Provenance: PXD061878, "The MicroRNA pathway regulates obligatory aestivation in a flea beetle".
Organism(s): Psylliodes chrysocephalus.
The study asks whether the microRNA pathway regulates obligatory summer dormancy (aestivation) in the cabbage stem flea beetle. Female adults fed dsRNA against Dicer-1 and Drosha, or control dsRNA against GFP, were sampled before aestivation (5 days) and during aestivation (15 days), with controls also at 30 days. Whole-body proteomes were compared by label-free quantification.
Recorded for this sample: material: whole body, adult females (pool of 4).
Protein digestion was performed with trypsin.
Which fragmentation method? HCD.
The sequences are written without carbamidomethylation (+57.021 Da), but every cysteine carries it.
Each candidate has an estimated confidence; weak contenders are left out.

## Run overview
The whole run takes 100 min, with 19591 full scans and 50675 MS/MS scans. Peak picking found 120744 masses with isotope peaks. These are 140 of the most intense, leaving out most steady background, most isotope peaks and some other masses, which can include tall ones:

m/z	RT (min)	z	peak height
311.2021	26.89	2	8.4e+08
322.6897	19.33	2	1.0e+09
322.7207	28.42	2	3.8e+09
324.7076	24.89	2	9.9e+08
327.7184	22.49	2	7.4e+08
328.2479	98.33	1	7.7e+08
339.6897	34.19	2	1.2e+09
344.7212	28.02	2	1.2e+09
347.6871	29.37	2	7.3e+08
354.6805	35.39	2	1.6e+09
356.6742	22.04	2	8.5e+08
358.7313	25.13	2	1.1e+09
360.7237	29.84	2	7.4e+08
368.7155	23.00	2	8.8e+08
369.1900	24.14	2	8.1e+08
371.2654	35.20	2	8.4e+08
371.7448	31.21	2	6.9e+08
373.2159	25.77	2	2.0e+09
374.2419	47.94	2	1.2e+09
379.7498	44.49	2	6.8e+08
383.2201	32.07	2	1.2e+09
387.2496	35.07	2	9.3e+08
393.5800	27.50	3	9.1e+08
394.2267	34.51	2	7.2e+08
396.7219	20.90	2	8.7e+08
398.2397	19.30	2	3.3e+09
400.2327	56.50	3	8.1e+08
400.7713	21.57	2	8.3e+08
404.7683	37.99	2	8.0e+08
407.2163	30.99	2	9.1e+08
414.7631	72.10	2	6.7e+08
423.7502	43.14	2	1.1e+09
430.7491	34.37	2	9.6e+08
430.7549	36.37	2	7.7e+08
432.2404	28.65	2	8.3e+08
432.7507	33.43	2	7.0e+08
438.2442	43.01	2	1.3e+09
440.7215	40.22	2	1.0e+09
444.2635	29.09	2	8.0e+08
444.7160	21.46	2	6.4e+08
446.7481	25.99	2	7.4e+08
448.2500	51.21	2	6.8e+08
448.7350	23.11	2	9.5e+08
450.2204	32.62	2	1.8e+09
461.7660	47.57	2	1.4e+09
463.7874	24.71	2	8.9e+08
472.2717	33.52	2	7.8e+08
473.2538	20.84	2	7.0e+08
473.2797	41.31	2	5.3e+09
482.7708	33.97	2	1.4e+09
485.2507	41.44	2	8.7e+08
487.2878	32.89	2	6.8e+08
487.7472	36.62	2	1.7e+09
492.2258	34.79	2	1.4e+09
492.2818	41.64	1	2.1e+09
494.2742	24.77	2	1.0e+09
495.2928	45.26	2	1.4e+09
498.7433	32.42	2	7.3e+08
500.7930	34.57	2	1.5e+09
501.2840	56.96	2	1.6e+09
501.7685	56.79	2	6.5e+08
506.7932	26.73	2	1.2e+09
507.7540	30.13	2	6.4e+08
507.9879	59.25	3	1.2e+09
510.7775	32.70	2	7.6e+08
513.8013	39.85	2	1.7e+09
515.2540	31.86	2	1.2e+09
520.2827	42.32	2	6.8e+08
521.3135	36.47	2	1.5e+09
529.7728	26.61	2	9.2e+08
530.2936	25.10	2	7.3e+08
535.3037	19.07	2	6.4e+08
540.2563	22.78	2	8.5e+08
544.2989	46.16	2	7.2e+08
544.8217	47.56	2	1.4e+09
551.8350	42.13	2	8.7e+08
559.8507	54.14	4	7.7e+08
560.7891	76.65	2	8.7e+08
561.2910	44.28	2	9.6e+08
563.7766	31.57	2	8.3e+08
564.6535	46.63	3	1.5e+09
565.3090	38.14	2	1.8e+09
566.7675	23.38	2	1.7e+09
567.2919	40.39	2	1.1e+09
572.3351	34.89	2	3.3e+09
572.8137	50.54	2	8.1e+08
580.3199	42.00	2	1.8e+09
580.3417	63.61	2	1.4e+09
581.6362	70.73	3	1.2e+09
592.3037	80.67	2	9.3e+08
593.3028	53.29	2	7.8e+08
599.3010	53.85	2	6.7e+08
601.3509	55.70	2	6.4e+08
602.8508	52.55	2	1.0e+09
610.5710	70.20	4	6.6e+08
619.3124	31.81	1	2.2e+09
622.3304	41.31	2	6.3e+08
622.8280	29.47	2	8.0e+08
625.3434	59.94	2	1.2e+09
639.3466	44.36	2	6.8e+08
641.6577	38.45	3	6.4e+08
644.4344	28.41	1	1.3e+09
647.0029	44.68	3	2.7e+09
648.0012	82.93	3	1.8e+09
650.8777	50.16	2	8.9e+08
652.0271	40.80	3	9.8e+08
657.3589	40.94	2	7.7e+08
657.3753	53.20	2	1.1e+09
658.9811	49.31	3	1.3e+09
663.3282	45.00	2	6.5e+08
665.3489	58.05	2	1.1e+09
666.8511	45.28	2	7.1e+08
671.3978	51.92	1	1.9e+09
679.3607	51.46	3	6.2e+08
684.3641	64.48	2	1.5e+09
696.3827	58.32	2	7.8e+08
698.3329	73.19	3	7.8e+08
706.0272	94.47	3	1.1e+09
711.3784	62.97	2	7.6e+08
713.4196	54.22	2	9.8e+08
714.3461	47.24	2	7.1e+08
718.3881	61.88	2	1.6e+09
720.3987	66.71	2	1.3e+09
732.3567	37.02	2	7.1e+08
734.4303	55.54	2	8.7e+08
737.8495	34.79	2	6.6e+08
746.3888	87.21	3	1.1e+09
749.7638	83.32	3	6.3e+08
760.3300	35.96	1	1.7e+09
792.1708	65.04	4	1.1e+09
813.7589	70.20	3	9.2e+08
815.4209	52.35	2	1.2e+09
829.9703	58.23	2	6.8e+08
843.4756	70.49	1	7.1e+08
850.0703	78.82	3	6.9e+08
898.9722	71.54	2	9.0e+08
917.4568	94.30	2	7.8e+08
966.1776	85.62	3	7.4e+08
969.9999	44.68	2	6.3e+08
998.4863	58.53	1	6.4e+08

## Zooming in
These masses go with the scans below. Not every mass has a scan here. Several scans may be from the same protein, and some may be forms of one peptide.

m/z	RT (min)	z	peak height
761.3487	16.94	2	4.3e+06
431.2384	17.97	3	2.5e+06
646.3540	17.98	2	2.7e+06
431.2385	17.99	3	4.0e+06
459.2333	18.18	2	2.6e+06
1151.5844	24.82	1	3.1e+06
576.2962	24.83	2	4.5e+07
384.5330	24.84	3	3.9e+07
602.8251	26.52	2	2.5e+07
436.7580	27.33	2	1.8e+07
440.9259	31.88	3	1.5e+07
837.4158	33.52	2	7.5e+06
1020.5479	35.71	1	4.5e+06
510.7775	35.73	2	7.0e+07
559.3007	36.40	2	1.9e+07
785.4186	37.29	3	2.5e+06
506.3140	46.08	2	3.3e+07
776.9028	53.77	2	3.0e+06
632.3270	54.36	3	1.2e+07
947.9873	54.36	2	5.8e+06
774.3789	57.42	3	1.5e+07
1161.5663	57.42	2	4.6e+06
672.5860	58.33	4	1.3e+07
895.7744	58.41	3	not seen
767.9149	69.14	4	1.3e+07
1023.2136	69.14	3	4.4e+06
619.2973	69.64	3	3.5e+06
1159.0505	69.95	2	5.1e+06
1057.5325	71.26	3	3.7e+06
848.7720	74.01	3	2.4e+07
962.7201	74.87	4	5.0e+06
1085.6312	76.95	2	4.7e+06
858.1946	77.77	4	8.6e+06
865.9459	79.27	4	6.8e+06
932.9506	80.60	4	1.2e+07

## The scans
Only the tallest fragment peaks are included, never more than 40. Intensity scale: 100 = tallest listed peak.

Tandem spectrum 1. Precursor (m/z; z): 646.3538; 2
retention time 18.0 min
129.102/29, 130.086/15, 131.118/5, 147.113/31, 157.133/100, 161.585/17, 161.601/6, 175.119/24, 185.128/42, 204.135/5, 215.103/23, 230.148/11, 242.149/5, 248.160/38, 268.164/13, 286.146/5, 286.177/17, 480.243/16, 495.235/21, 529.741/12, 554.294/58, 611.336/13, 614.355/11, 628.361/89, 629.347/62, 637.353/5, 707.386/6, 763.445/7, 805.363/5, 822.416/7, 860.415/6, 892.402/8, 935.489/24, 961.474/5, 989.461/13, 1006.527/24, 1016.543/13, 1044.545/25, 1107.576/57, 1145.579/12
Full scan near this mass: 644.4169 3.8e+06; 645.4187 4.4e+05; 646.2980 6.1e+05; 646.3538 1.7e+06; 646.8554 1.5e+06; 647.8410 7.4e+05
Possible peptides: {"AITAGDRPYVTK": "99%"}
Protein: Spectrin alpha chain (PSYICH_LOCUS6512, A0A9P0G8J2)
What each peak is: 129.102 y1-H2O | 130.086 y1-NH3 | 147.113 y1 | 157.133 a2 | 185.128 b2 | 230.148 y2-H2O | 248.160 y2 | 268.164 b3-H2O | 286.177 b3 | 554.294 y10 2+ | 637.353 prec-H2O 2+ | 763.445 y6 | 935.489 y8 | 1006.527 y9 | 1016.543 a10 | 1044.545 b10 | 1107.576 y10 | 1145.579 b11

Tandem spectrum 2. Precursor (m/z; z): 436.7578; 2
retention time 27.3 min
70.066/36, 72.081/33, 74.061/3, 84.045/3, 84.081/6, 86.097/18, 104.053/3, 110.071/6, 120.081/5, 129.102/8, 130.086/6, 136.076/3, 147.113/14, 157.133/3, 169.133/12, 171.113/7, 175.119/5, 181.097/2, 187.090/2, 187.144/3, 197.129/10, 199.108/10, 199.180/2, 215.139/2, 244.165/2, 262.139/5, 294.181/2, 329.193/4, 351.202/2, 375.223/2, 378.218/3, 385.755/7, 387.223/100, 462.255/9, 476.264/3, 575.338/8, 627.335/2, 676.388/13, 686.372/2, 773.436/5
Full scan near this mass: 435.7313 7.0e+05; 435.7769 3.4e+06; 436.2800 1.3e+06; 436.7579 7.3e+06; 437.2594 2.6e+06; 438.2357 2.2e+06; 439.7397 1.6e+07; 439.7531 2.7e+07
Possible peptides: {"VPTISIDK": "99%"}
Protein: C-CAP/cofactor C-like domain-containing protein (PSYICH_LOCUS6507, A0A9P0CT59)
What each peak is: 70.066 imm P | 72.081 imm V | 74.061 imm T | 84.081 imm K-NH3 | 86.097 imm L/I | 129.102 y1-H2O | 130.086 y1-NH3 | 147.113 y1 | 169.133 a2 | 171.113 internal PT-CO | 181.097 internal PT-H2O | 187.144 internal TI-CO | 197.129 b2 | 199.108 internal PT | 215.139 internal TI | 262.139 y2 | 375.223 y3 | 378.218 y7-H2O 2+ | 387.223 y7 2+ | 462.255 y4 | 575.338 y5 | 627.335 internal PTISID | 676.388 y6 | 773.436 y7

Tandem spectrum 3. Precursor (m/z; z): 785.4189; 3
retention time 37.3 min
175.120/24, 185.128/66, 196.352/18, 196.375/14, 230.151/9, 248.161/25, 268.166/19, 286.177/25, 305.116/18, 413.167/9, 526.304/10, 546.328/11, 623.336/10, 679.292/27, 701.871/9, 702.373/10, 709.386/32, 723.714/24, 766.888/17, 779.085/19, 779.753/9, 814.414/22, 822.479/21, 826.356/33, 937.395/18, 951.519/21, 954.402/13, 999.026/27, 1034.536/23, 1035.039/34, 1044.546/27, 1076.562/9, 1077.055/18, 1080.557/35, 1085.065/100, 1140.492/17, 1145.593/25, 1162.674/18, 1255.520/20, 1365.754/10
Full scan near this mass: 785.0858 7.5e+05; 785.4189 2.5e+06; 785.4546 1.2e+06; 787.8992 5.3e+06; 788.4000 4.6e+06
Possible peptides: {"AITAGDRPYVTKEELYANLTK selected as M+1": "99%"}
Protein: Spectrin alpha chain (PSYICH_LOCUS6512, A0A9P0G8J2)
What each peak is: 185.128 b2 | 230.151 y2-H2O | 248.161 y2 | 268.166 b3-H2O | 286.177 b3 | 546.328 y5 | 701.871 b13 2+ | 702.373 b13 2+ isotope | 709.386 y6 | 723.714 y19 3+ | 779.085 prec-H2O 3+ | 814.414 b15-NH3 2+ | 822.479 y7 | 951.519 y8 | 999.026 y17 2+ | 1034.536 y18 2+ | 1035.039 y18 2+ isotope | 1044.546 b10 | 1076.562 y19-NH3 2+ | 1077.055 y19-NH3 2+ isotope | 1080.557 y9 | 1085.065 y19 2+ | 1145.593 b11

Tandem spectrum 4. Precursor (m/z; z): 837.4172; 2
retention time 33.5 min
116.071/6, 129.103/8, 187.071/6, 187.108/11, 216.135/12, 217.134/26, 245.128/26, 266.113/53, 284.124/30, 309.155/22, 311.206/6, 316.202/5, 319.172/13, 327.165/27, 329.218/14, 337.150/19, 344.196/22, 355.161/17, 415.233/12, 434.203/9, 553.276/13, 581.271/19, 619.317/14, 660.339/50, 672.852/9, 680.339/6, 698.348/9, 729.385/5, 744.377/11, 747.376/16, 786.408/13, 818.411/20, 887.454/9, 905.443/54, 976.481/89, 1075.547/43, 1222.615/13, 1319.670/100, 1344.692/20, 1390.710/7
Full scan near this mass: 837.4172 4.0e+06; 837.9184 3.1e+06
Possible peptides: {"EGPAPFVASAQSNVSGR": "99%"}
Protein: C-CAP/cofactor C-like domain-containing protein (PSYICH_LOCUS6507, A0A9P0CT59)
What each peak is: 187.071 b2 | 187.108 internal VS | 217.134 internal PF-CO | 245.128 internal PF | 266.113 b3-H2O | 284.124 b3 | 319.172 y3 | 327.165 a4 | 337.150 b4-H2O | 344.196 internal PFV | 355.161 b4 | 415.233 internal APFV | 434.203 b5-H2O | 581.271 b6-H2O | 619.317 y6 | 660.339 y13 2+ | 680.339 b7-H2O | 698.348 b7 | 744.377 y15 2+ | 747.376 y7 | 818.411 y8 | 905.443 y9 | 976.481 y10 | 1075.547 y11 | 1222.615 y12 | 1319.670 y13 | 1390.710 y14

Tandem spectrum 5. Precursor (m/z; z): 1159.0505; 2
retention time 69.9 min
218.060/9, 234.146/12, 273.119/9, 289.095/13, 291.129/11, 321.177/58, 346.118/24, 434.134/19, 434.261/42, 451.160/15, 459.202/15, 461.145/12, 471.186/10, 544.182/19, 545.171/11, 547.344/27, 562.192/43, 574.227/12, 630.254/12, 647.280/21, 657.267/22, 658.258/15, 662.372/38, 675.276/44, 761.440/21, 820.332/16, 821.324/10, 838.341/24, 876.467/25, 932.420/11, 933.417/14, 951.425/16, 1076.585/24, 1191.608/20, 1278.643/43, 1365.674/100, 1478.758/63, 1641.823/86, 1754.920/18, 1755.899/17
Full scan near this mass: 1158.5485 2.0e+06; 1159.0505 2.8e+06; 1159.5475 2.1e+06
Possible peptides: {"TDGCQIYLSSDSLDVDIISSK selected as M+1": "99%"}
Protein: C-CAP/cofactor C-like domain-containing protein (PSYICH_LOCUS6507, A0A9P0CT59)
What each peak is: 218.060 internal GC | 234.146 y2 | 289.095 internal CQ | 321.177 y3 | 346.118 internal GCQ | 434.134 b4 | 434.261 y4 | 459.202 internal GCQI | 461.145 internal DGCQ | 544.182 b5-H2O | 545.171 b5-NH3 | 547.344 y5 | 562.192 b5 | 647.280 a6 | 657.267 b6-H2O | 662.372 y6 | 675.276 b6 | 761.440 y7 | 820.332 b7-H2O | 838.341 b7 | 876.467 y8 | 933.417 b8-H2O | 951.425 b8 | 1076.585 y10 | 1191.608 y11 | 1278.643 y12 | 1365.674 y13 | 1478.758 y14 | 1641.823 y15 | 1754.920 y16

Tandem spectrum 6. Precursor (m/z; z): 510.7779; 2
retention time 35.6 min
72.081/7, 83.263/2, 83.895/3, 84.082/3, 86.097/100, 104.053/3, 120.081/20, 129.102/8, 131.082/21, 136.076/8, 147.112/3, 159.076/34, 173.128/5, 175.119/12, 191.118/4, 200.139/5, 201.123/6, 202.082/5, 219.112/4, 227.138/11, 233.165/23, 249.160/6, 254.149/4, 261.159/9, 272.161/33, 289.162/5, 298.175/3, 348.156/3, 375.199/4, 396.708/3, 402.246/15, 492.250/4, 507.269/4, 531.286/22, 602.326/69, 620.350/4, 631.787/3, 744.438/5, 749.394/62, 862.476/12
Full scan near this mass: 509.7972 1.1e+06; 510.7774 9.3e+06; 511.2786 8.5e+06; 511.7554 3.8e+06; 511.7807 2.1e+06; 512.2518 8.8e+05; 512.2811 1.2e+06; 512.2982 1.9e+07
Possible peptides: {"SALFAEINR": "99%"}
Protein: C-CAP/cofactor C-like domain-containing protein (PSYICH_LOCUS6507, A0A9P0CT59)
What each peak is: 86.097 imm L/I | 120.081 imm F | 131.082 a2 | 159.076 b2 | 175.119 y1 | 191.118 internal FA-CO | 219.112 internal FA | 233.165 internal LF-CO | 254.149 b3-H2O | 261.159 internal LF | 272.161 b3 | 289.162 y2 | 348.156 internal FAE | 375.199 y6 2+ | 402.246 y3 | 531.286 y4 | 602.326 y5 | 749.394 y6 | 862.476 y7

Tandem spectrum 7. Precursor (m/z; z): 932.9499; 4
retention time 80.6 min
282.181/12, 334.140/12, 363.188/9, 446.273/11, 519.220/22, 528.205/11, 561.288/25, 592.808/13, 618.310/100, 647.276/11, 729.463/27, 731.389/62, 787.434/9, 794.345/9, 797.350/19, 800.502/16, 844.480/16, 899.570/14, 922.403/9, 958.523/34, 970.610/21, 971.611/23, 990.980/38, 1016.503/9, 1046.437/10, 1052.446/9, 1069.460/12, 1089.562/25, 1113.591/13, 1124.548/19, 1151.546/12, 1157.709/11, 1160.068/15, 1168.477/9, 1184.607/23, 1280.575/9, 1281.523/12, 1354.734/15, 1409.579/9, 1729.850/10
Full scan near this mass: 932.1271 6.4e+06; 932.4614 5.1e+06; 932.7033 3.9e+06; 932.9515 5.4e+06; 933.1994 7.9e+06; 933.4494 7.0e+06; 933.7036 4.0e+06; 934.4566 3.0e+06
Possible peptides: {"DAFNAQFQFVQLASESSKPSNNDLMNLLGPTSEK selected as M+1": "55%", "DAFNAQFQFVQ[+0.9840]LASESSKPSNNDLMNLLGPTSEK": "40%"}
Either deamidation, or the instrument picked a heavier isotope.
Protein: C-CAP/cofactor C-like domain-containing protein (PSYICH_LOCUS6507, A0A9P0CT59)
What each peak is under the best match: 334.140 b3 | 363.188 y3 | 519.220 b5 | 528.205 internal PSNND | 561.288 y5 | 618.310 y6 | 647.276 b6 | 731.389 y7 | 794.345 b7 | 844.480 y8 | 922.403 b8 | 958.523 y9 | 990.980 b18-H2O 2+ | 1016.503 y19 2+ | 1052.446 b9-NH3 | 1069.460 b9 | 1089.562 y10 | 1124.548 y21 2+ | 1151.546 y22-NH3 2+ | 1160.068 y22 2+ | 1729.850 y16

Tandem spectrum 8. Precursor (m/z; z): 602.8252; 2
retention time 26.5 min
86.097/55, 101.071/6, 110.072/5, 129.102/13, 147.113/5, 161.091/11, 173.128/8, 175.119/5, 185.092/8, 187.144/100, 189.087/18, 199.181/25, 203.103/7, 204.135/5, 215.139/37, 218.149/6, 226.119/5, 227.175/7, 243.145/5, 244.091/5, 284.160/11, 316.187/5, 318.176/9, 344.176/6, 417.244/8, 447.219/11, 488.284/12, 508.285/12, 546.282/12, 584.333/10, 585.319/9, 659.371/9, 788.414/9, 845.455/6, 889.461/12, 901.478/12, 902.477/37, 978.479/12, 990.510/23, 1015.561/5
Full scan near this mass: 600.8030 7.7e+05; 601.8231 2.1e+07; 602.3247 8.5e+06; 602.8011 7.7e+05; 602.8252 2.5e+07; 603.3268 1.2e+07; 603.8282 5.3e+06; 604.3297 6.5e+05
Possible peptides: {"TLTTEIVENKG": "99%"}
Protein: C-CAP/cofactor C-like domain-containing protein (PSYICH_LOCUS6507, A0A9P0CT59)
What each peak is: 86.097 imm L/I | 185.092 internal TT-H2O | 187.144 a2 | 203.103 internal TT | 204.135 y2 | 215.139 b2 | 243.145 internal NK | 244.091 internal EN | 316.187 b3 | 318.176 y3 | 447.219 y4 | 546.282 b5 | 788.414 y7 | 889.461 y8 | 990.510 y9

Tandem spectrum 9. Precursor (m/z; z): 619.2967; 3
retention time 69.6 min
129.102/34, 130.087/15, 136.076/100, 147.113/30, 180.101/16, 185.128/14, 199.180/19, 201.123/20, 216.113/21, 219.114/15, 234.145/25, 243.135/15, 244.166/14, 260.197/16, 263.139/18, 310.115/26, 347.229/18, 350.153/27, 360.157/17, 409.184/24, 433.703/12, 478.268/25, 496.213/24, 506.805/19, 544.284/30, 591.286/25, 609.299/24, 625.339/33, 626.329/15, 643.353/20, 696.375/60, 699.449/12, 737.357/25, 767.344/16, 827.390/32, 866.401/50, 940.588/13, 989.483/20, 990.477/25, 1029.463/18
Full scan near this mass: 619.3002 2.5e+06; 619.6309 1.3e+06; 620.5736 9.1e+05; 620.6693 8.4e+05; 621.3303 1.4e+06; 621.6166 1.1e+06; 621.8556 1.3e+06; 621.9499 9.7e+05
Possible peptides: {"DGHVSLQEYMAFMISK": "99%"}
Protein: Spectrin alpha chain (PSYICH_LOCUS6512, A0A9P0G8J2)
What each peak is: 129.102 y1-H2O | 130.087 y1-NH3 | 136.076 imm Y | 147.113 y1 | 201.123 internal SL | 219.114 internal AF | 234.145 y2 | 310.115 b3 | 347.229 y3 | 350.153 internal MAF | 409.184 b4 | 433.703 b8 2+ | 478.268 y4 | 496.213 b5 | 591.286 b6-H2O | 609.299 b6 | 625.339 y5 | 696.375 y6 | 737.357 b7 | 866.401 b8 | 990.477 y8 | 1029.463 b9

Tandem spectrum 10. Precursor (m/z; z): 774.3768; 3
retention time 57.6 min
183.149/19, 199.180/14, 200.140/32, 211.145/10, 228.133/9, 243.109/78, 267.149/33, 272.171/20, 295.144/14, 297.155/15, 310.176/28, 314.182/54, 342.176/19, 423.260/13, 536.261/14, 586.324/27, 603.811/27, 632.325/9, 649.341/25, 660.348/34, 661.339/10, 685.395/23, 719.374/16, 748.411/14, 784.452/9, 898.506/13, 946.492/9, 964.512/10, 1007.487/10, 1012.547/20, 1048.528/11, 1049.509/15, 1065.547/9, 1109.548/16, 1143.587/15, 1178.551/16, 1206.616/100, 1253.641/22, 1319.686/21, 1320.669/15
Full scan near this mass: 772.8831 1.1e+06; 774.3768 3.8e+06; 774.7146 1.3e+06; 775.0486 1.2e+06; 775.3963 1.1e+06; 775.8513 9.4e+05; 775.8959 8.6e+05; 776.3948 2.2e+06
Possible peptides: {"GNHNLLVDDAEMNNVVYLYK": "99%"}
Protein: C-CAP/cofactor C-like domain-containing protein (PSYICH_LOCUS6507, A0A9P0CT59)
What each peak is: 310.176 y2 | 423.260 y3 | 536.261 b5 | 586.324 y4 | 649.341 b6 | 685.395 y5 | 748.411 b7 | 784.452 y6 | 898.506 y7 | 1012.547 y8 | 1049.509 b10 | 1143.587 y9 | 1178.551 b11

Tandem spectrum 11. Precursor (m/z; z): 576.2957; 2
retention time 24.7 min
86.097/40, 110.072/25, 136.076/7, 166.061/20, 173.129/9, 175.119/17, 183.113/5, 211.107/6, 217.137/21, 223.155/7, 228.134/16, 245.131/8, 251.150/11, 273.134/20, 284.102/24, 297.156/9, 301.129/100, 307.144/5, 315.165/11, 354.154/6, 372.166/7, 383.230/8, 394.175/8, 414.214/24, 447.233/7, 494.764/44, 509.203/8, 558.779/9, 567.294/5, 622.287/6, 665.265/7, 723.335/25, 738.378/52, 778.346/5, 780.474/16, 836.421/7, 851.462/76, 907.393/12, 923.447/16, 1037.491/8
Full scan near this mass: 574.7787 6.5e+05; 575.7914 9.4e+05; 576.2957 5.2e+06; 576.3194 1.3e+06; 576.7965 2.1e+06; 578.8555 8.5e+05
Possible peptides: {"INSITLDSCK selected as M+1": "99%"}
Protein: C-CAP/cofactor C-like domain-containing protein (PSYICH_LOCUS6507, A0A9P0CT59)
What each peak is: 86.097 imm L/I | 211.107 b2-NH3 | 228.134 b2 | 297.156 b3-H2O | 307.144 y2 | 315.165 b3 | 394.175 y3 | 509.203 y4 | 622.287 y5 | 723.335 y6 | 836.421 y7 | 923.447 y8 | 1037.491 y9

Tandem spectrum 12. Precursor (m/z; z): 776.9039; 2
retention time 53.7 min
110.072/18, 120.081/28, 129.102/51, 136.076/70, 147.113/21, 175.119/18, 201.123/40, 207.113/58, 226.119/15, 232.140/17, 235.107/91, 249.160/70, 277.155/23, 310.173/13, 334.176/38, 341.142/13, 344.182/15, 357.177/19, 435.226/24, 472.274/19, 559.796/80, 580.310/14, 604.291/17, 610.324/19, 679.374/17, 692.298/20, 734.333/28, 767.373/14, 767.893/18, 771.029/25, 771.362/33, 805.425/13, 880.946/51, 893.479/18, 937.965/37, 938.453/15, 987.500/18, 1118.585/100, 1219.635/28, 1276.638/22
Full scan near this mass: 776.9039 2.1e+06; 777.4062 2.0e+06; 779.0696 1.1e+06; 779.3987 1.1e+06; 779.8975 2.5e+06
Possible peptides: {"SFVTPQDVVNGVYK": "99%"}
Protein: Fimbrin (PSYICH_LOCUS4204, A0A9P0CKT6)
What each peak is: 120.081 imm F | 129.102 y1-H2O | 136.076 imm Y | 147.113 y1 | 201.123 internal VT | 207.113 a2 | 226.119 internal PQ | 235.107 b2 | 310.173 y2 | 334.176 b3 | 435.226 b4 | 559.796 y10 2+ | 580.310 y5 | 610.324 y11 2+ | 679.374 y6 | 767.893 prec-H2O 2+ | 893.479 y8 | 1118.585 y10 | 1219.635 y11

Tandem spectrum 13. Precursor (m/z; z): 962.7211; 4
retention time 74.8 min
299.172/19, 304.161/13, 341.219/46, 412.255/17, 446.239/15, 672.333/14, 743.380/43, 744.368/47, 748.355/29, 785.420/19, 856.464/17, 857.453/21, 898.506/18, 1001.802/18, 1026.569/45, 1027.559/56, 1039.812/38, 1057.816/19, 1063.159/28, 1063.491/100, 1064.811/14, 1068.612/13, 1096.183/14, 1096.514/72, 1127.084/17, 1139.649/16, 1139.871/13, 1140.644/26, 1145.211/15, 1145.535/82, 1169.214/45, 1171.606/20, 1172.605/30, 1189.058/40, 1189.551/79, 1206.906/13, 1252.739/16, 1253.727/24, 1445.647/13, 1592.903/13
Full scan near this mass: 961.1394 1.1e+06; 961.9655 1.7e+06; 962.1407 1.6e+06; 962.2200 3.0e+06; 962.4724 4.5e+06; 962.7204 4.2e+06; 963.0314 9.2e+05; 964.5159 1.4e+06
Possible peptides: {"LNLAFVANLFNNHPGLEQNGADGFETIEETREER selected as M+3": "25%", "LNLAFVANLFNNHPGLEQN[+0.9840]GADGFETIEETREER selected as M+2": "20%", "LNLAFVANLFN[+0.9840]NHPGLEQNGADGFETIEETREER selected as M+2": "5%"}
Either deamidation, or the instrument picked a heavier isotope.
Protein: Fimbrin (PSYICH_LOCUS4204, A0A9P0CKT6), if the peptide is right
What each peak is under the best match: 299.172 internal NLA | 304.161 y2 | 341.219 b3 | 412.255 b4 | 446.239 internal NLAF | 748.355 y12 2+ | 1063.159 y28 3+ | 1063.491 y28 3+ isotope | 1096.183 y29 3+ | 1096.514 y29 3+ isotope | 1145.211 y30 3+ | 1145.535 y9-NH3 | 1189.058 y21 2+ | 1189.551 y21 2+ isotope

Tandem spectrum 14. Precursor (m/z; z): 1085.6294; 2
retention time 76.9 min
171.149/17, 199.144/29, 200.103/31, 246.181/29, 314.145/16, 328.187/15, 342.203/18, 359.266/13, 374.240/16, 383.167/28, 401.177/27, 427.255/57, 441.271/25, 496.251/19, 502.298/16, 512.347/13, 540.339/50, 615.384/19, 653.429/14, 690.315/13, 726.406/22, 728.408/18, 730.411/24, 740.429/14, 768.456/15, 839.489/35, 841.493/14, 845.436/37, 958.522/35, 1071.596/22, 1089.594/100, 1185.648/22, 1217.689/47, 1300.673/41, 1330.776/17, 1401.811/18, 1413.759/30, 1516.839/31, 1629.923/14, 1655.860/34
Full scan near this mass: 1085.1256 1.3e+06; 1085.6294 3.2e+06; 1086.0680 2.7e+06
Possible peptides: {"VVIDLIDAIKPGAINYDLVK selected as M+1": "99%"}
Protein: Fimbrin (PSYICH_LOCUS4204, A0A9P0CKT6)
What each peak is: 171.149 a2 | 199.144 b2 | 246.181 y2 | 328.187 internal VID | 342.203 internal IDL | 359.266 y3 | 427.255 b4 | 441.271 internal VIDL | 512.347 a5 | 540.339 b5 | 653.429 b6 | 768.456 b7 | 839.489 b8 | 1089.594 y10 | 1217.689 y11 | 1330.776 y12 | 1401.811 y13 | 1516.839 y14 | 1629.923 y15

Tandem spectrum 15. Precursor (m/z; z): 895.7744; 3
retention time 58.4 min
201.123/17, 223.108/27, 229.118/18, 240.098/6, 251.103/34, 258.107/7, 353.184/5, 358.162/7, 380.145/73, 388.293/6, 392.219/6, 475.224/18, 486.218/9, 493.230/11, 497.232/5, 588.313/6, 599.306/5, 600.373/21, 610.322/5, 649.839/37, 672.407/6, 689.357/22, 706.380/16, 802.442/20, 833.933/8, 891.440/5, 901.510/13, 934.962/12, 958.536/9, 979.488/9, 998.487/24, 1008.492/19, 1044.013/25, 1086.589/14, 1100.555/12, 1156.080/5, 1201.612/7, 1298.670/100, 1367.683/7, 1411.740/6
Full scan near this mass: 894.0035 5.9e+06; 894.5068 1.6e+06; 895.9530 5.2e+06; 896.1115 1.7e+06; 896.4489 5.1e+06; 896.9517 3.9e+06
Possible peptides: {"VEEQLAFSDWINSNLSHDPDLKK": "99%"}
Protein: Fimbrin (PSYICH_LOCUS4204, A0A9P0CKT6)
What each peak is: 201.123 a2 | 229.118 b2 | 358.162 b3 | 388.293 y3 | 486.218 b4 | 599.306 b5 | 600.373 y5 | 833.933 y14 2+ | 891.440 y15 2+ | 934.962 y16 2+ | 1008.492 y17 2+ | 1044.013 y18 2+ | 1100.555 y19 2+ | 1156.080 y20-NH3 2+ | 1367.683 y12

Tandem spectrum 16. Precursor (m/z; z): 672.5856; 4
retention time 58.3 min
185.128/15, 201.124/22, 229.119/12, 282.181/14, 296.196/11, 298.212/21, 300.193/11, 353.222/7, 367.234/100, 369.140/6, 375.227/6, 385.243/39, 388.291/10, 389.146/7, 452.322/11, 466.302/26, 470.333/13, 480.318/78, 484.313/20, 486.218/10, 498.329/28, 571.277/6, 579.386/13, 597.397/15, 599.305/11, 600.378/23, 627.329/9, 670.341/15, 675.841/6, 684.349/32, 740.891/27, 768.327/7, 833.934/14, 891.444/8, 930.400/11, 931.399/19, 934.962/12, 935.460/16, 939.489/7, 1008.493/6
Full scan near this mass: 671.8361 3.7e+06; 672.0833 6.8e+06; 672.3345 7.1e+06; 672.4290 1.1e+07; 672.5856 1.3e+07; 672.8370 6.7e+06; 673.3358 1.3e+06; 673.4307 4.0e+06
Possible peptides: {"VEEQLAFSDWINSNLSHDPDLKK selected as M+2": "99%"}
Protein: Fimbrin (PSYICH_LOCUS4204, A0A9P0CKT6)
What each peak is: 201.124 a2 | 229.119 b2 | 388.291 y3 | 389.146 internal SDW | 486.218 b4 | 599.305 b5 | 600.378 y5 | 627.329 y11 2+ | 670.341 b6 | 675.841 y12-NH3 2+ | 684.349 y12 2+ | 740.891 y13 2+ | 833.934 y14 2+ | 891.444 y15 2+ | 934.962 y16 2+ | 935.460 y16 2+ isotope | 939.489 y8 | 1008.493 y17 2+

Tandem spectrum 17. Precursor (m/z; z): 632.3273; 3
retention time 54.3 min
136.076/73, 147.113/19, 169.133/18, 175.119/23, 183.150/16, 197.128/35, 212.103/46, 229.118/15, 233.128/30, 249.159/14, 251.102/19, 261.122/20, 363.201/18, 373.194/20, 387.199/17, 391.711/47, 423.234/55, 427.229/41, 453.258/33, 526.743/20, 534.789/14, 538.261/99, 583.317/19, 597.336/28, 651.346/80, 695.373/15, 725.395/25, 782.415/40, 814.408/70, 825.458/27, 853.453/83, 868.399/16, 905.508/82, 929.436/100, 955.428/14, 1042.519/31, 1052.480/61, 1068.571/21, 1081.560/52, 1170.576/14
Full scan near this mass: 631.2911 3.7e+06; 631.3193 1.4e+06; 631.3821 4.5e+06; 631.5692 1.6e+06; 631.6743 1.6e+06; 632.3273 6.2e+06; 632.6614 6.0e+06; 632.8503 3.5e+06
Possible peptides: {"TERPIQGALDYIDFTR": "99%"}
Protein: Spectrin alpha chain (PSYICH_LOCUS6512, A0A9P0G8J2)
What each peak is: 136.076 imm Y | 175.119 y1 | 229.118 internal LD | 261.122 y4-NH3 2+ | 363.201 b6 2+ | 387.199 b3 | 391.711 b7 2+ | 423.234 y3 | 427.229 b8 2+ | 538.261 y4 | 597.336 b5 | 651.346 y5 | 725.395 b6 | 782.415 b7 | 814.408 y6 | 825.458 a8 | 853.453 b8 | 929.436 y7 | 1042.519 y8 | 1081.560 b10 | 1170.576 y10

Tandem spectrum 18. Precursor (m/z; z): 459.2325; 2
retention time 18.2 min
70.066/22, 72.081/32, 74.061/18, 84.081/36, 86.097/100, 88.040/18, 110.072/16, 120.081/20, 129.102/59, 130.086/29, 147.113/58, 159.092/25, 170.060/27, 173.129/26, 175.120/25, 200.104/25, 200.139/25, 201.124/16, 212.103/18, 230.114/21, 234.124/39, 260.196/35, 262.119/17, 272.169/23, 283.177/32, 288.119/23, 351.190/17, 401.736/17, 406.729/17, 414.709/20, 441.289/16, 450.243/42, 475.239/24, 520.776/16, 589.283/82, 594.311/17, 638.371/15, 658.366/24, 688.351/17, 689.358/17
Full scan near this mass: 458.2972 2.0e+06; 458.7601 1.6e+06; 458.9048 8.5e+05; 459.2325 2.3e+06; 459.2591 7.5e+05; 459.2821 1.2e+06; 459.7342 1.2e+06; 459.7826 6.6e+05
Possible peptides: {"AGTVNWNR": "75%"}
Protein: Fimbrin (PSYICH_LOCUS4204, A0A9P0CKT6), if the peptide is right
What each peak is: 72.081 imm V | 74.061 imm T | 159.092 imm W | 175.120 y1 | 212.103 b3-H2O | 230.114 b3 | 414.709 y7-H2O 2+ | 475.239 y3 | 589.283 y4 | 688.351 y5

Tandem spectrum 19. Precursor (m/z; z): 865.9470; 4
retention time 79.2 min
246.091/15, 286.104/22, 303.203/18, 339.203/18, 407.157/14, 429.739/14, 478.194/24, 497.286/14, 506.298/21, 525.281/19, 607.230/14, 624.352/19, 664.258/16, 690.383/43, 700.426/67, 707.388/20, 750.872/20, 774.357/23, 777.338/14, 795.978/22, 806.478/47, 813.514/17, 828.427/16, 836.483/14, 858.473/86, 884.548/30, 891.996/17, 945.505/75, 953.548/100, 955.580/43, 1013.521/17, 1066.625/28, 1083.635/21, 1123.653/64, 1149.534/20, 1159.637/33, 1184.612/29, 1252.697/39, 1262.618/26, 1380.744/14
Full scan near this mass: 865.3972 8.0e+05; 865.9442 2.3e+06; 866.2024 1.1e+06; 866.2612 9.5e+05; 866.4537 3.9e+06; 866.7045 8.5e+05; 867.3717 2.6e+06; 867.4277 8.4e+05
Possible peptides: {"TSQYFNHLSAISESIPALGWVTISPAPSPYVK": "90%"}
Protein: C-CAP/cofactor C-like domain-containing protein (PSYICH_LOCUS6507, A0A9P0CT59)
What each peak is: 339.203 internal PALG | 429.739 y8 2+ | 506.298 y4 | 525.281 internal PALGW | 624.352 internal PALGWV | 690.383 y6 | 774.357 b14-H2O 2+ | 858.473 y8 | 891.996 y17 2+ | 945.505 y9 | 1149.534 b10 | 1159.637 y11 | 1262.618 b11
Probable co-eluting peptide: SDFGAEGIFGGYLLGVK [z=2] - 303.203 y3 | 407.157 b4 | 478.194 b5 | 664.258 b7 | 777.338 b8 | 806.478 y8 | 953.548 y9 | 1066.625 y10 | 1123.653 y11 | 1252.697 y12

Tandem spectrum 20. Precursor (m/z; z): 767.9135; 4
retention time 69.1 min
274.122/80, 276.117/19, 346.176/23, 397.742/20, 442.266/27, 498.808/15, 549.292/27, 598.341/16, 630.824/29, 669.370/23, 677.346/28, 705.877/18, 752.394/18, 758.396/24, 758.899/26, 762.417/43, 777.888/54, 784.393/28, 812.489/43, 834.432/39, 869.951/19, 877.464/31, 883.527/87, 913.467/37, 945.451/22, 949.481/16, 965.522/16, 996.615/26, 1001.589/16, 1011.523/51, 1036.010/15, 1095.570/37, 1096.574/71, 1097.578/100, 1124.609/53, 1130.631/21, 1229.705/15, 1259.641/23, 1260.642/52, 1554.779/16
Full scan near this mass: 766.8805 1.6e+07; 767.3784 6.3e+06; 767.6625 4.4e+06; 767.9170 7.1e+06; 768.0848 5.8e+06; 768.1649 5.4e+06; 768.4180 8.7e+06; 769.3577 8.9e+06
Possible peptides: {"KLENLTLALSSASAIGCNVINIDAHNLSK selected as M+2": "90%"}
Protein: Fimbrin (PSYICH_LOCUS4204, A0A9P0CKT6)
What each peak is: 397.742 b7-H2O 2+ | 442.266 b8 2+ | 498.808 b9 2+ | 669.370 y6 | 752.394 y22 3+ | 777.888 y14 2+ | 784.393 y7 | 812.489 b7 | 834.432 y15 2+ | 869.951 y16 2+ | 883.527 b8 | 913.467 y17 2+ | 996.615 b9 | 1011.523 y9 | 1036.010 y20 2+ | 1124.609 y10 | 1554.779 y14

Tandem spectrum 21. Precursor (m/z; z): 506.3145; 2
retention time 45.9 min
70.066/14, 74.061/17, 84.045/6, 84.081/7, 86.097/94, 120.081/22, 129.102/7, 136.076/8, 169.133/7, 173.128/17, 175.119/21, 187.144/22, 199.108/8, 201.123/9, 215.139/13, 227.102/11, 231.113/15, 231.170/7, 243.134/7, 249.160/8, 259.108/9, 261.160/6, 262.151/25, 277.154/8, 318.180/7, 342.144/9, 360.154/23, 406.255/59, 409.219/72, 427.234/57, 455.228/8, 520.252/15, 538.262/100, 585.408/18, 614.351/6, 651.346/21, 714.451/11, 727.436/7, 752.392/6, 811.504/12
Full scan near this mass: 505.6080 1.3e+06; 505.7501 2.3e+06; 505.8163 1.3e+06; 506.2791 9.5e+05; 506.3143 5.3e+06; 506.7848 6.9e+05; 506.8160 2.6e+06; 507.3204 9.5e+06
Possible peptides: {"LSPEAILIR": "98%"}
Protein: Fimbrin (PSYICH_LOCUS4204, A0A9P0CKT6)
What each peak is: 70.066 imm P | 84.045 imm E-H2O | 86.097 imm L/I | 173.128 a2 | 175.119 y1 | 201.123 b2 | 406.255 y7 2+ | 585.408 y5 | 714.451 y6 | 811.504 y7

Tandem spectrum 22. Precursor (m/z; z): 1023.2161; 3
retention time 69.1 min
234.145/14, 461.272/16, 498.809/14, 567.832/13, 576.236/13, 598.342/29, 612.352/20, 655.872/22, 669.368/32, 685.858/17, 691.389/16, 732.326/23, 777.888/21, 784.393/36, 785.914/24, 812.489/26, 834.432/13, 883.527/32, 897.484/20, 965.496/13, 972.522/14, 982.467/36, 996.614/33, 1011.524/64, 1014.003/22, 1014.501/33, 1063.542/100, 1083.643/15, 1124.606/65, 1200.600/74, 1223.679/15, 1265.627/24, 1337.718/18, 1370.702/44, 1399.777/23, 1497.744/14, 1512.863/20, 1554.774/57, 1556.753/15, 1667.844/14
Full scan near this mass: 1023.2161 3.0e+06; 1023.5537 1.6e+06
Possible peptides: {"KLENLTLALSSASAIGCNVINIDAHNLSK selected as M+1": "99%"}
Protein: Fimbrin (PSYICH_LOCUS4204, A0A9P0CKT6)
What each peak is: 234.145 y2 | 461.272 y4 | 498.809 b9 2+ | 655.872 b13-H2O 2+ | 669.368 y6 | 691.389 b14-H2O 2+ | 777.888 y14 2+ | 784.393 y7 | 812.489 b7 | 834.432 y15 2+ | 883.527 b8 | 897.484 y8 | 996.614 b9 | 1011.524 y9 | 1083.643 b10 | 1124.606 y10 | 1223.679 y11 | 1337.718 y12 | 1399.777 b14 | 1497.744 y13 | 1512.863 b15 | 1554.774 y14 | 1667.844 y15

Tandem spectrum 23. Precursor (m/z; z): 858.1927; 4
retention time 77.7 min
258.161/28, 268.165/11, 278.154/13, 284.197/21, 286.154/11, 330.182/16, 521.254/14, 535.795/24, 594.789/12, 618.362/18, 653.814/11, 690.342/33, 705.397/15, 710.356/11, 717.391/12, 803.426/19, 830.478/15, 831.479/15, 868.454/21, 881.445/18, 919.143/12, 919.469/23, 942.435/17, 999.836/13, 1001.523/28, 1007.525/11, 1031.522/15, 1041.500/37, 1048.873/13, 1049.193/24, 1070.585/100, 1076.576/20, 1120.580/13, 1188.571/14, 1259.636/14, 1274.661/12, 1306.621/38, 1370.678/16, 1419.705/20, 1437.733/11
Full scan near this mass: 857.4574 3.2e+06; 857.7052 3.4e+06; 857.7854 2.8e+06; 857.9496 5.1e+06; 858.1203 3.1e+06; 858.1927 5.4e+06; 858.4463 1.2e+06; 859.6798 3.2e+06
Possible peptides: {"IGLFNQITLEHCPGLTTLLGEDEKIDELMK selected as M+2": "75%", "IGLFN[+0.9840]QITLEHCPGLTTLLGEDEKIDELMK selected as M+1": "10%"}
Either deamidation, or the instrument picked a heavier isotope.
Protein: Fimbrin (PSYICH_LOCUS4204, A0A9P0CKT6)
What each peak is under the best match: 268.165 internal PGL | 278.154 y2 | 284.197 b3 | 653.814 y11 2+ | 710.356 y12 2+ | 881.445 y23 3+ | 919.143 y24 3+ | 919.469 y24 3+ isotope | 999.836 y26 3+ | 1001.523 y18 2+ | 1306.621 y11 | 1419.705 y12

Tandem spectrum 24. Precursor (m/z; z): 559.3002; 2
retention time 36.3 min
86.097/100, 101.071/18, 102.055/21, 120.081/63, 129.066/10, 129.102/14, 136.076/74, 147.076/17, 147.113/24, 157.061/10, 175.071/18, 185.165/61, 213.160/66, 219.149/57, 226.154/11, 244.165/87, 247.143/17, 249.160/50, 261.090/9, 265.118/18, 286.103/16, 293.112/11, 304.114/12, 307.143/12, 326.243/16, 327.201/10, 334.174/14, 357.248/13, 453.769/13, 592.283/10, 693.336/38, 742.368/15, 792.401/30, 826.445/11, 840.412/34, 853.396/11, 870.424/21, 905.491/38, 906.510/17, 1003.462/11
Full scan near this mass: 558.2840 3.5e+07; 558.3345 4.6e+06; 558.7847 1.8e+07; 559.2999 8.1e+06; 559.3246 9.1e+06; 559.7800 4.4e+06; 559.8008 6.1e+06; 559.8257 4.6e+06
Possible peptides: {"SSEMNVLIPK": "99%"}
Protein: C-CAP/cofactor C-like domain-containing protein (PSYICH_LOCUS6507, A0A9P0CT59)
What each peak is: 86.097 imm L/I | 102.055 imm E | 129.102 y1-H2O | 147.076 a2 | 147.113 y1 | 157.061 b2-H2O | 175.071 b2 | 226.154 y2-H2O | 244.165 y2 | 286.103 b3-H2O | 304.114 b3 | 327.201 internal NVL | 357.248 y3
Probable co-eluting peptide: IVIVTSGLCR [z=2] - 213.160 b2 | 326.243 b3 | 592.283 y5 | 693.336 y6 | 792.401 y7 | 905.491 y8

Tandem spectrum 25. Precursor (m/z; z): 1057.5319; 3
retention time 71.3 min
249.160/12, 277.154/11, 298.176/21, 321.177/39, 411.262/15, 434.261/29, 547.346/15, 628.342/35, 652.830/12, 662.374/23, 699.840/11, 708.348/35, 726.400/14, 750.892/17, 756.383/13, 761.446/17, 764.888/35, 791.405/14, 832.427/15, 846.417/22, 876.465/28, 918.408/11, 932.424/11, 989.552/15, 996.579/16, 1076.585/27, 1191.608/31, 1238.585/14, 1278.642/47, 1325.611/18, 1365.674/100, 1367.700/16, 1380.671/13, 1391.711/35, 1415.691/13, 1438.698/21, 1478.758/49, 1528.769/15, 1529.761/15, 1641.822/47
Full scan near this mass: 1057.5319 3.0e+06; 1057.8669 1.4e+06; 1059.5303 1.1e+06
Possible peptides: {"VPTISIDKTDGCQIYLSSDSLDVDIISSK selected as M+1": "99%"}
Protein: C-CAP/cofactor C-like domain-containing protein (PSYICH_LOCUS6507, A0A9P0CT59)
What each peak is: 249.160 internal IY-CO | 277.154 internal IY | 298.176 b3 | 321.177 y3 | 411.262 b4 | 434.261 y4 | 547.346 y5 | 662.374 y6 | 699.840 b13-NH3 2+ | 708.348 b13 2+ | 726.400 b7 | 761.446 y7 | 764.888 b14 2+ | 846.417 b15 2+ | 876.465 y8 | 989.552 y9 | 1076.585 y10 | 1191.608 y11 | 1278.642 y12 | 1365.674 y13 | 1415.691 b13 | 1478.758 y14 | 1528.769 b14 | 1529.761 b14 isotope | 1641.822 y15

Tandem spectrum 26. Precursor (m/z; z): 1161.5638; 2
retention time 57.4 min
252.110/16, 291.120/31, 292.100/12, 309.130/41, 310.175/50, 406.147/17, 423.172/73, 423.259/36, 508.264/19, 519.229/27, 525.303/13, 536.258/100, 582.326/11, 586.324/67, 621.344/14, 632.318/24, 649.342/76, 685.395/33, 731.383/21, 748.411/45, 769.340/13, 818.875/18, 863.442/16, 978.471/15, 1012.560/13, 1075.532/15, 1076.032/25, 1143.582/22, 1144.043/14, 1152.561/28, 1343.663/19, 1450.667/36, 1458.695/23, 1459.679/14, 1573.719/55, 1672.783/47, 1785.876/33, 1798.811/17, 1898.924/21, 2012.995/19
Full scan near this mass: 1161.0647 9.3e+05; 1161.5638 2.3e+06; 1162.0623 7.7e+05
Possible peptides: {"GNHNLLVDDAEMNNVVYLYK selected as M+1": "99%"}
Protein: C-CAP/cofactor C-like domain-containing protein (PSYICH_LOCUS6507, A0A9P0CT59)
What each peak is: 252.110 internal NH | 291.120 b3-H2O | 292.100 b3-NH3 | 309.130 b3 | 310.175 y2 | 406.147 b4-NH3 | 423.172 b4 | 423.259 y3 | 508.264 a5 | 519.229 b5-NH3 | 536.258 b5 | 586.324 y4 | 621.344 a6 | 632.318 b6-NH3 | 649.342 b6 | 685.395 y5 | 731.383 b7-NH3 | 748.411 b7 | 769.340 b14 2+ | 818.875 b15 2+ | 863.442 b8 | 978.471 b9 | 1012.560 y8 | 1075.532 y18 2+ | 1076.032 y18 2+ isotope | 1143.582 y9 | 1152.561 prec-NH3 2+ | 1343.663 y11 | 1458.695 y12 | 1573.719 y13 | 1672.783 y14 | 1785.876 y15 | 2012.995 y17

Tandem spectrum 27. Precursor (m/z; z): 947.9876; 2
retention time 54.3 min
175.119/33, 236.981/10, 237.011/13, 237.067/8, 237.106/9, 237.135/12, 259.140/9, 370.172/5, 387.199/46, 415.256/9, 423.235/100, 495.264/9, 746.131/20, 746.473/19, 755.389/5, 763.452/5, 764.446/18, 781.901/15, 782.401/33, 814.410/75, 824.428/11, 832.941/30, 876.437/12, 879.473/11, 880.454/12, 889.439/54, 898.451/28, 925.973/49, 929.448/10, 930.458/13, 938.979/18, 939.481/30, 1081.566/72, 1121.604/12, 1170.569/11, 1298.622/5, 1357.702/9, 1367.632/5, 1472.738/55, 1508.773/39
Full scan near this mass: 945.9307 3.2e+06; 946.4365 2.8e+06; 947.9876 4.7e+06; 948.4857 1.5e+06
Same neutral mass as scan 17, in a different charge state and at about the same time. Recurring here: that scan's b3, b10, y1, y3, y6, y7 and y10.
Possible peptides: {"TERPIQGALDYIDFTR": "99%"}
Protein: Spectrin alpha chain (PSYICH_LOCUS6512, A0A9P0G8J2)
What each peak is: 175.119 y1 | 259.140 y2-NH3 | 370.172 b3-NH3 | 387.199 b3 | 423.235 y3 | 814.410 y6 | 824.428 y14-NH3 2+ | 832.941 y14 2+ | 929.448 y7 | 938.979 prec-H2O 2+ | 939.481 prec-NH3 2+ | 1081.566 b10 | 1170.569 y10 | 1298.622 y11 | 1357.702 b12 | 1472.738 b13 | 1508.773 y13

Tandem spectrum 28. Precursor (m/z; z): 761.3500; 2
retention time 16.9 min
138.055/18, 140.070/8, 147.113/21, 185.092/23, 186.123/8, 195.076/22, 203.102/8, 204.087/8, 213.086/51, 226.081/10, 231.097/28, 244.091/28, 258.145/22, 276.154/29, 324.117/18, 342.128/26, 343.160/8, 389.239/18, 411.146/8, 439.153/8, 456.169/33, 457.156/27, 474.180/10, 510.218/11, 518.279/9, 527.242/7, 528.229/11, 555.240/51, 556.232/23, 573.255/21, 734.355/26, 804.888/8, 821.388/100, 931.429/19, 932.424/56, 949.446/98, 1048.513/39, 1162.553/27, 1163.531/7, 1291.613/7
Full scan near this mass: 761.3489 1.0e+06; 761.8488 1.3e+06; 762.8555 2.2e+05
Possible peptides: {"ETENVQSSEEIEK": "99%"}
Protein: Spectrin alpha chain (PSYICH_LOCUS6512, A0A9P0G8J2)
What each peak is: 147.113 y1 | 203.102 a2 | 213.086 b2-H2O | 226.081 internal EN-H2O | 231.097 b2 | 244.091 internal EN | 258.145 y2-H2O | 276.154 y2 | 342.128 b3-H2O | 343.160 internal ENV | 389.239 y3 | 456.169 b4-H2O | 457.156 b4-NH3 | 474.180 b4 | 518.279 y4 | 555.240 b5-H2O | 573.255 b5 | 734.355 y6 | 821.388 y7 | 931.429 y8-H2O | 932.424 y8-NH3 | 949.446 y8 | 1048.513 y9 | 1162.553 y10 | 1291.613 y11

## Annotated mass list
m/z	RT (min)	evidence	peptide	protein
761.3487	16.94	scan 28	ETENVQSSEEIEK	Spectrin alpha chain (A0A9P0G8J2)
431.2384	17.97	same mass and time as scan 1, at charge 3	AITAGDRPYVTK	Spectrin alpha chain (A0A9P0G8J2)
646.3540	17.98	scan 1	AITAGDRPYVTK	Spectrin alpha chain (A0A9P0G8J2)
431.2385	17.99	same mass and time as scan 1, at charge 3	AITAGDRPYVTK	Spectrin alpha chain (A0A9P0G8J2)
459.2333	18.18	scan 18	AGTVNWNR (uncertain)	Fimbrin (A0A9P0CKT6), if the peptide is right
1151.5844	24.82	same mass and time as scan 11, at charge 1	INSITLDSCK selected as M+1	C-CAP/cofactor C-like domain-containing protein (A0A9P0CT59)
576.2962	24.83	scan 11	INSITLDSCK selected as M+1	C-CAP/cofactor C-like domain-containing protein (A0A9P0CT59)
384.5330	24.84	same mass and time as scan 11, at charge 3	INSITLDSCK selected as M+1	C-CAP/cofactor C-like domain-containing protein (A0A9P0CT59)
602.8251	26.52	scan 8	TLTTEIVENKG	C-CAP/cofactor C-like domain-containing protein (A0A9P0CT59)
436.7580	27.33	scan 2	VPTISIDK	C-CAP/cofactor C-like domain-containing protein (A0A9P0CT59)
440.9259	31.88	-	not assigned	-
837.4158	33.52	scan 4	EGPAPFVASAQSNVSGR	C-CAP/cofactor C-like domain-containing protein (A0A9P0CT59)
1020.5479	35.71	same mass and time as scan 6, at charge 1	SALFAEINR	C-CAP/cofactor C-like domain-containing protein (A0A9P0CT59)
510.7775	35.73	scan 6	SALFAEINR	C-CAP/cofactor C-like domain-containing protein (A0A9P0CT59)
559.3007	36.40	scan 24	SSEMNVLIPK	C-CAP/cofactor C-like domain-containing protein (A0A9P0CT59)
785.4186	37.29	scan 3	AITAGDRPYVTKEELYANLTK selected as M+1	Spectrin alpha chain (A0A9P0G8J2)
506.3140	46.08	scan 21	LSPEAILIR	Fimbrin (A0A9P0CKT6)
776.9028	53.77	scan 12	SFVTPQDVVNGVYK	Fimbrin (A0A9P0CKT6)
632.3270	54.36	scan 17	TERPIQGALDYIDFTR	Spectrin alpha chain (A0A9P0G8J2)
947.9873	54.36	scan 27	TERPIQGALDYIDFTR	Spectrin alpha chain (A0A9P0G8J2)
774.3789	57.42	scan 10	GNHNLLVDDAEMNNVVYLYK	C-CAP/cofactor C-like domain-containing protein (A0A9P0CT59)
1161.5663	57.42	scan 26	GNHNLLVDDAEMNNVVYLYK selected as M+1	C-CAP/cofactor C-like domain-containing protein (A0A9P0CT59)
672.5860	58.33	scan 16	VEEQLAFSDWINSNLSHDPDLKK selected as M+2	Fimbrin (A0A9P0CKT6)
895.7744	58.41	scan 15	VEEQLAFSDWINSNLSHDPDLKK	Fimbrin (A0A9P0CKT6)
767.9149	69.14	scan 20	KLENLTLALSSASAIGCNVINIDAHNLSK selected as M+2	Fimbrin (A0A9P0CKT6)
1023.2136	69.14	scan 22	KLENLTLALSSASAIGCNVINIDAHNLSK selected as M+1	Fimbrin (A0A9P0CKT6)
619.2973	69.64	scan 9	DGHVSLQEYMAFMISK	Spectrin alpha chain (A0A9P0G8J2)
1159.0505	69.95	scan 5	TDGCQIYLSSDSLDVDIISSK selected as M+1	C-CAP/cofactor C-like domain-containing protein (A0A9P0CT59)
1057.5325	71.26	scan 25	VPTISIDKTDGCQIYLSSDSLDVDIISSK selected as M+1	C-CAP/cofactor C-like domain-containing protein (A0A9P0CT59)
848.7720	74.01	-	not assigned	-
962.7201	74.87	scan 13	LNLAFVANLFNNHPGLEQNGADGFETIEETREER selected as M+3 (only a guess)	Fimbrin (A0A9P0CKT6), if the peptide is right
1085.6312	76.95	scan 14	VVIDLIDAIKPGAINYDLVK selected as M+1	Fimbrin (A0A9P0CKT6)
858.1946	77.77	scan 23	IGLFNQITLEHCPGLTTLLGEDEKIDELMK selected as M+2 (uncertain)	Fimbrin (A0A9P0CKT6)
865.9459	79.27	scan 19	TSQYFNHLSAISESIPALGWVTISPAPSPYVK	C-CAP/cofactor C-like domain-containing protein (A0A9P0CT59)
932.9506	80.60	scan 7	DAFNAQFQFVQLASESSKPSNNDLMNLLGPTSEK selected as M+1 (uncertain)	C-CAP/cofactor C-like domain-containing protein (A0A9P0CT59)

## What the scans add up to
- Scans 1, 3, 9, 17, 27 and 28: 5 peptides of Spectrin alpha chain (PSYICH_LOCUS6512, A0A9P0G8J2). These scans cover residues 2325-2353, 2357-2377 and 2395-2410 of its 2415 residues.
- Scans 2, 4, 5, 6, 7, 8, 10, 11, 19, 24, 25 and 26: 11 peptides of C-CAP/cofactor C-like domain-containing protein (PSYICH_LOCUS6507, A0A9P0CT59). These scans cover residues 37-70, 83-114, 207-215, 240-256, 280-299, 311-320, 349-387 and 410-420 of its 420 residues.
- Scans 12, 14, 15, 16, 20, 21, 22 and 23: 6 peptides of Fimbrin (PSYICH_LOCUS4204, A0A9P0CKT6). These scans cover residues 120-142, 190-218, 234-272, 342-355 and 543-562 of its 630 residues. Scans 13 and 18 may belong here too.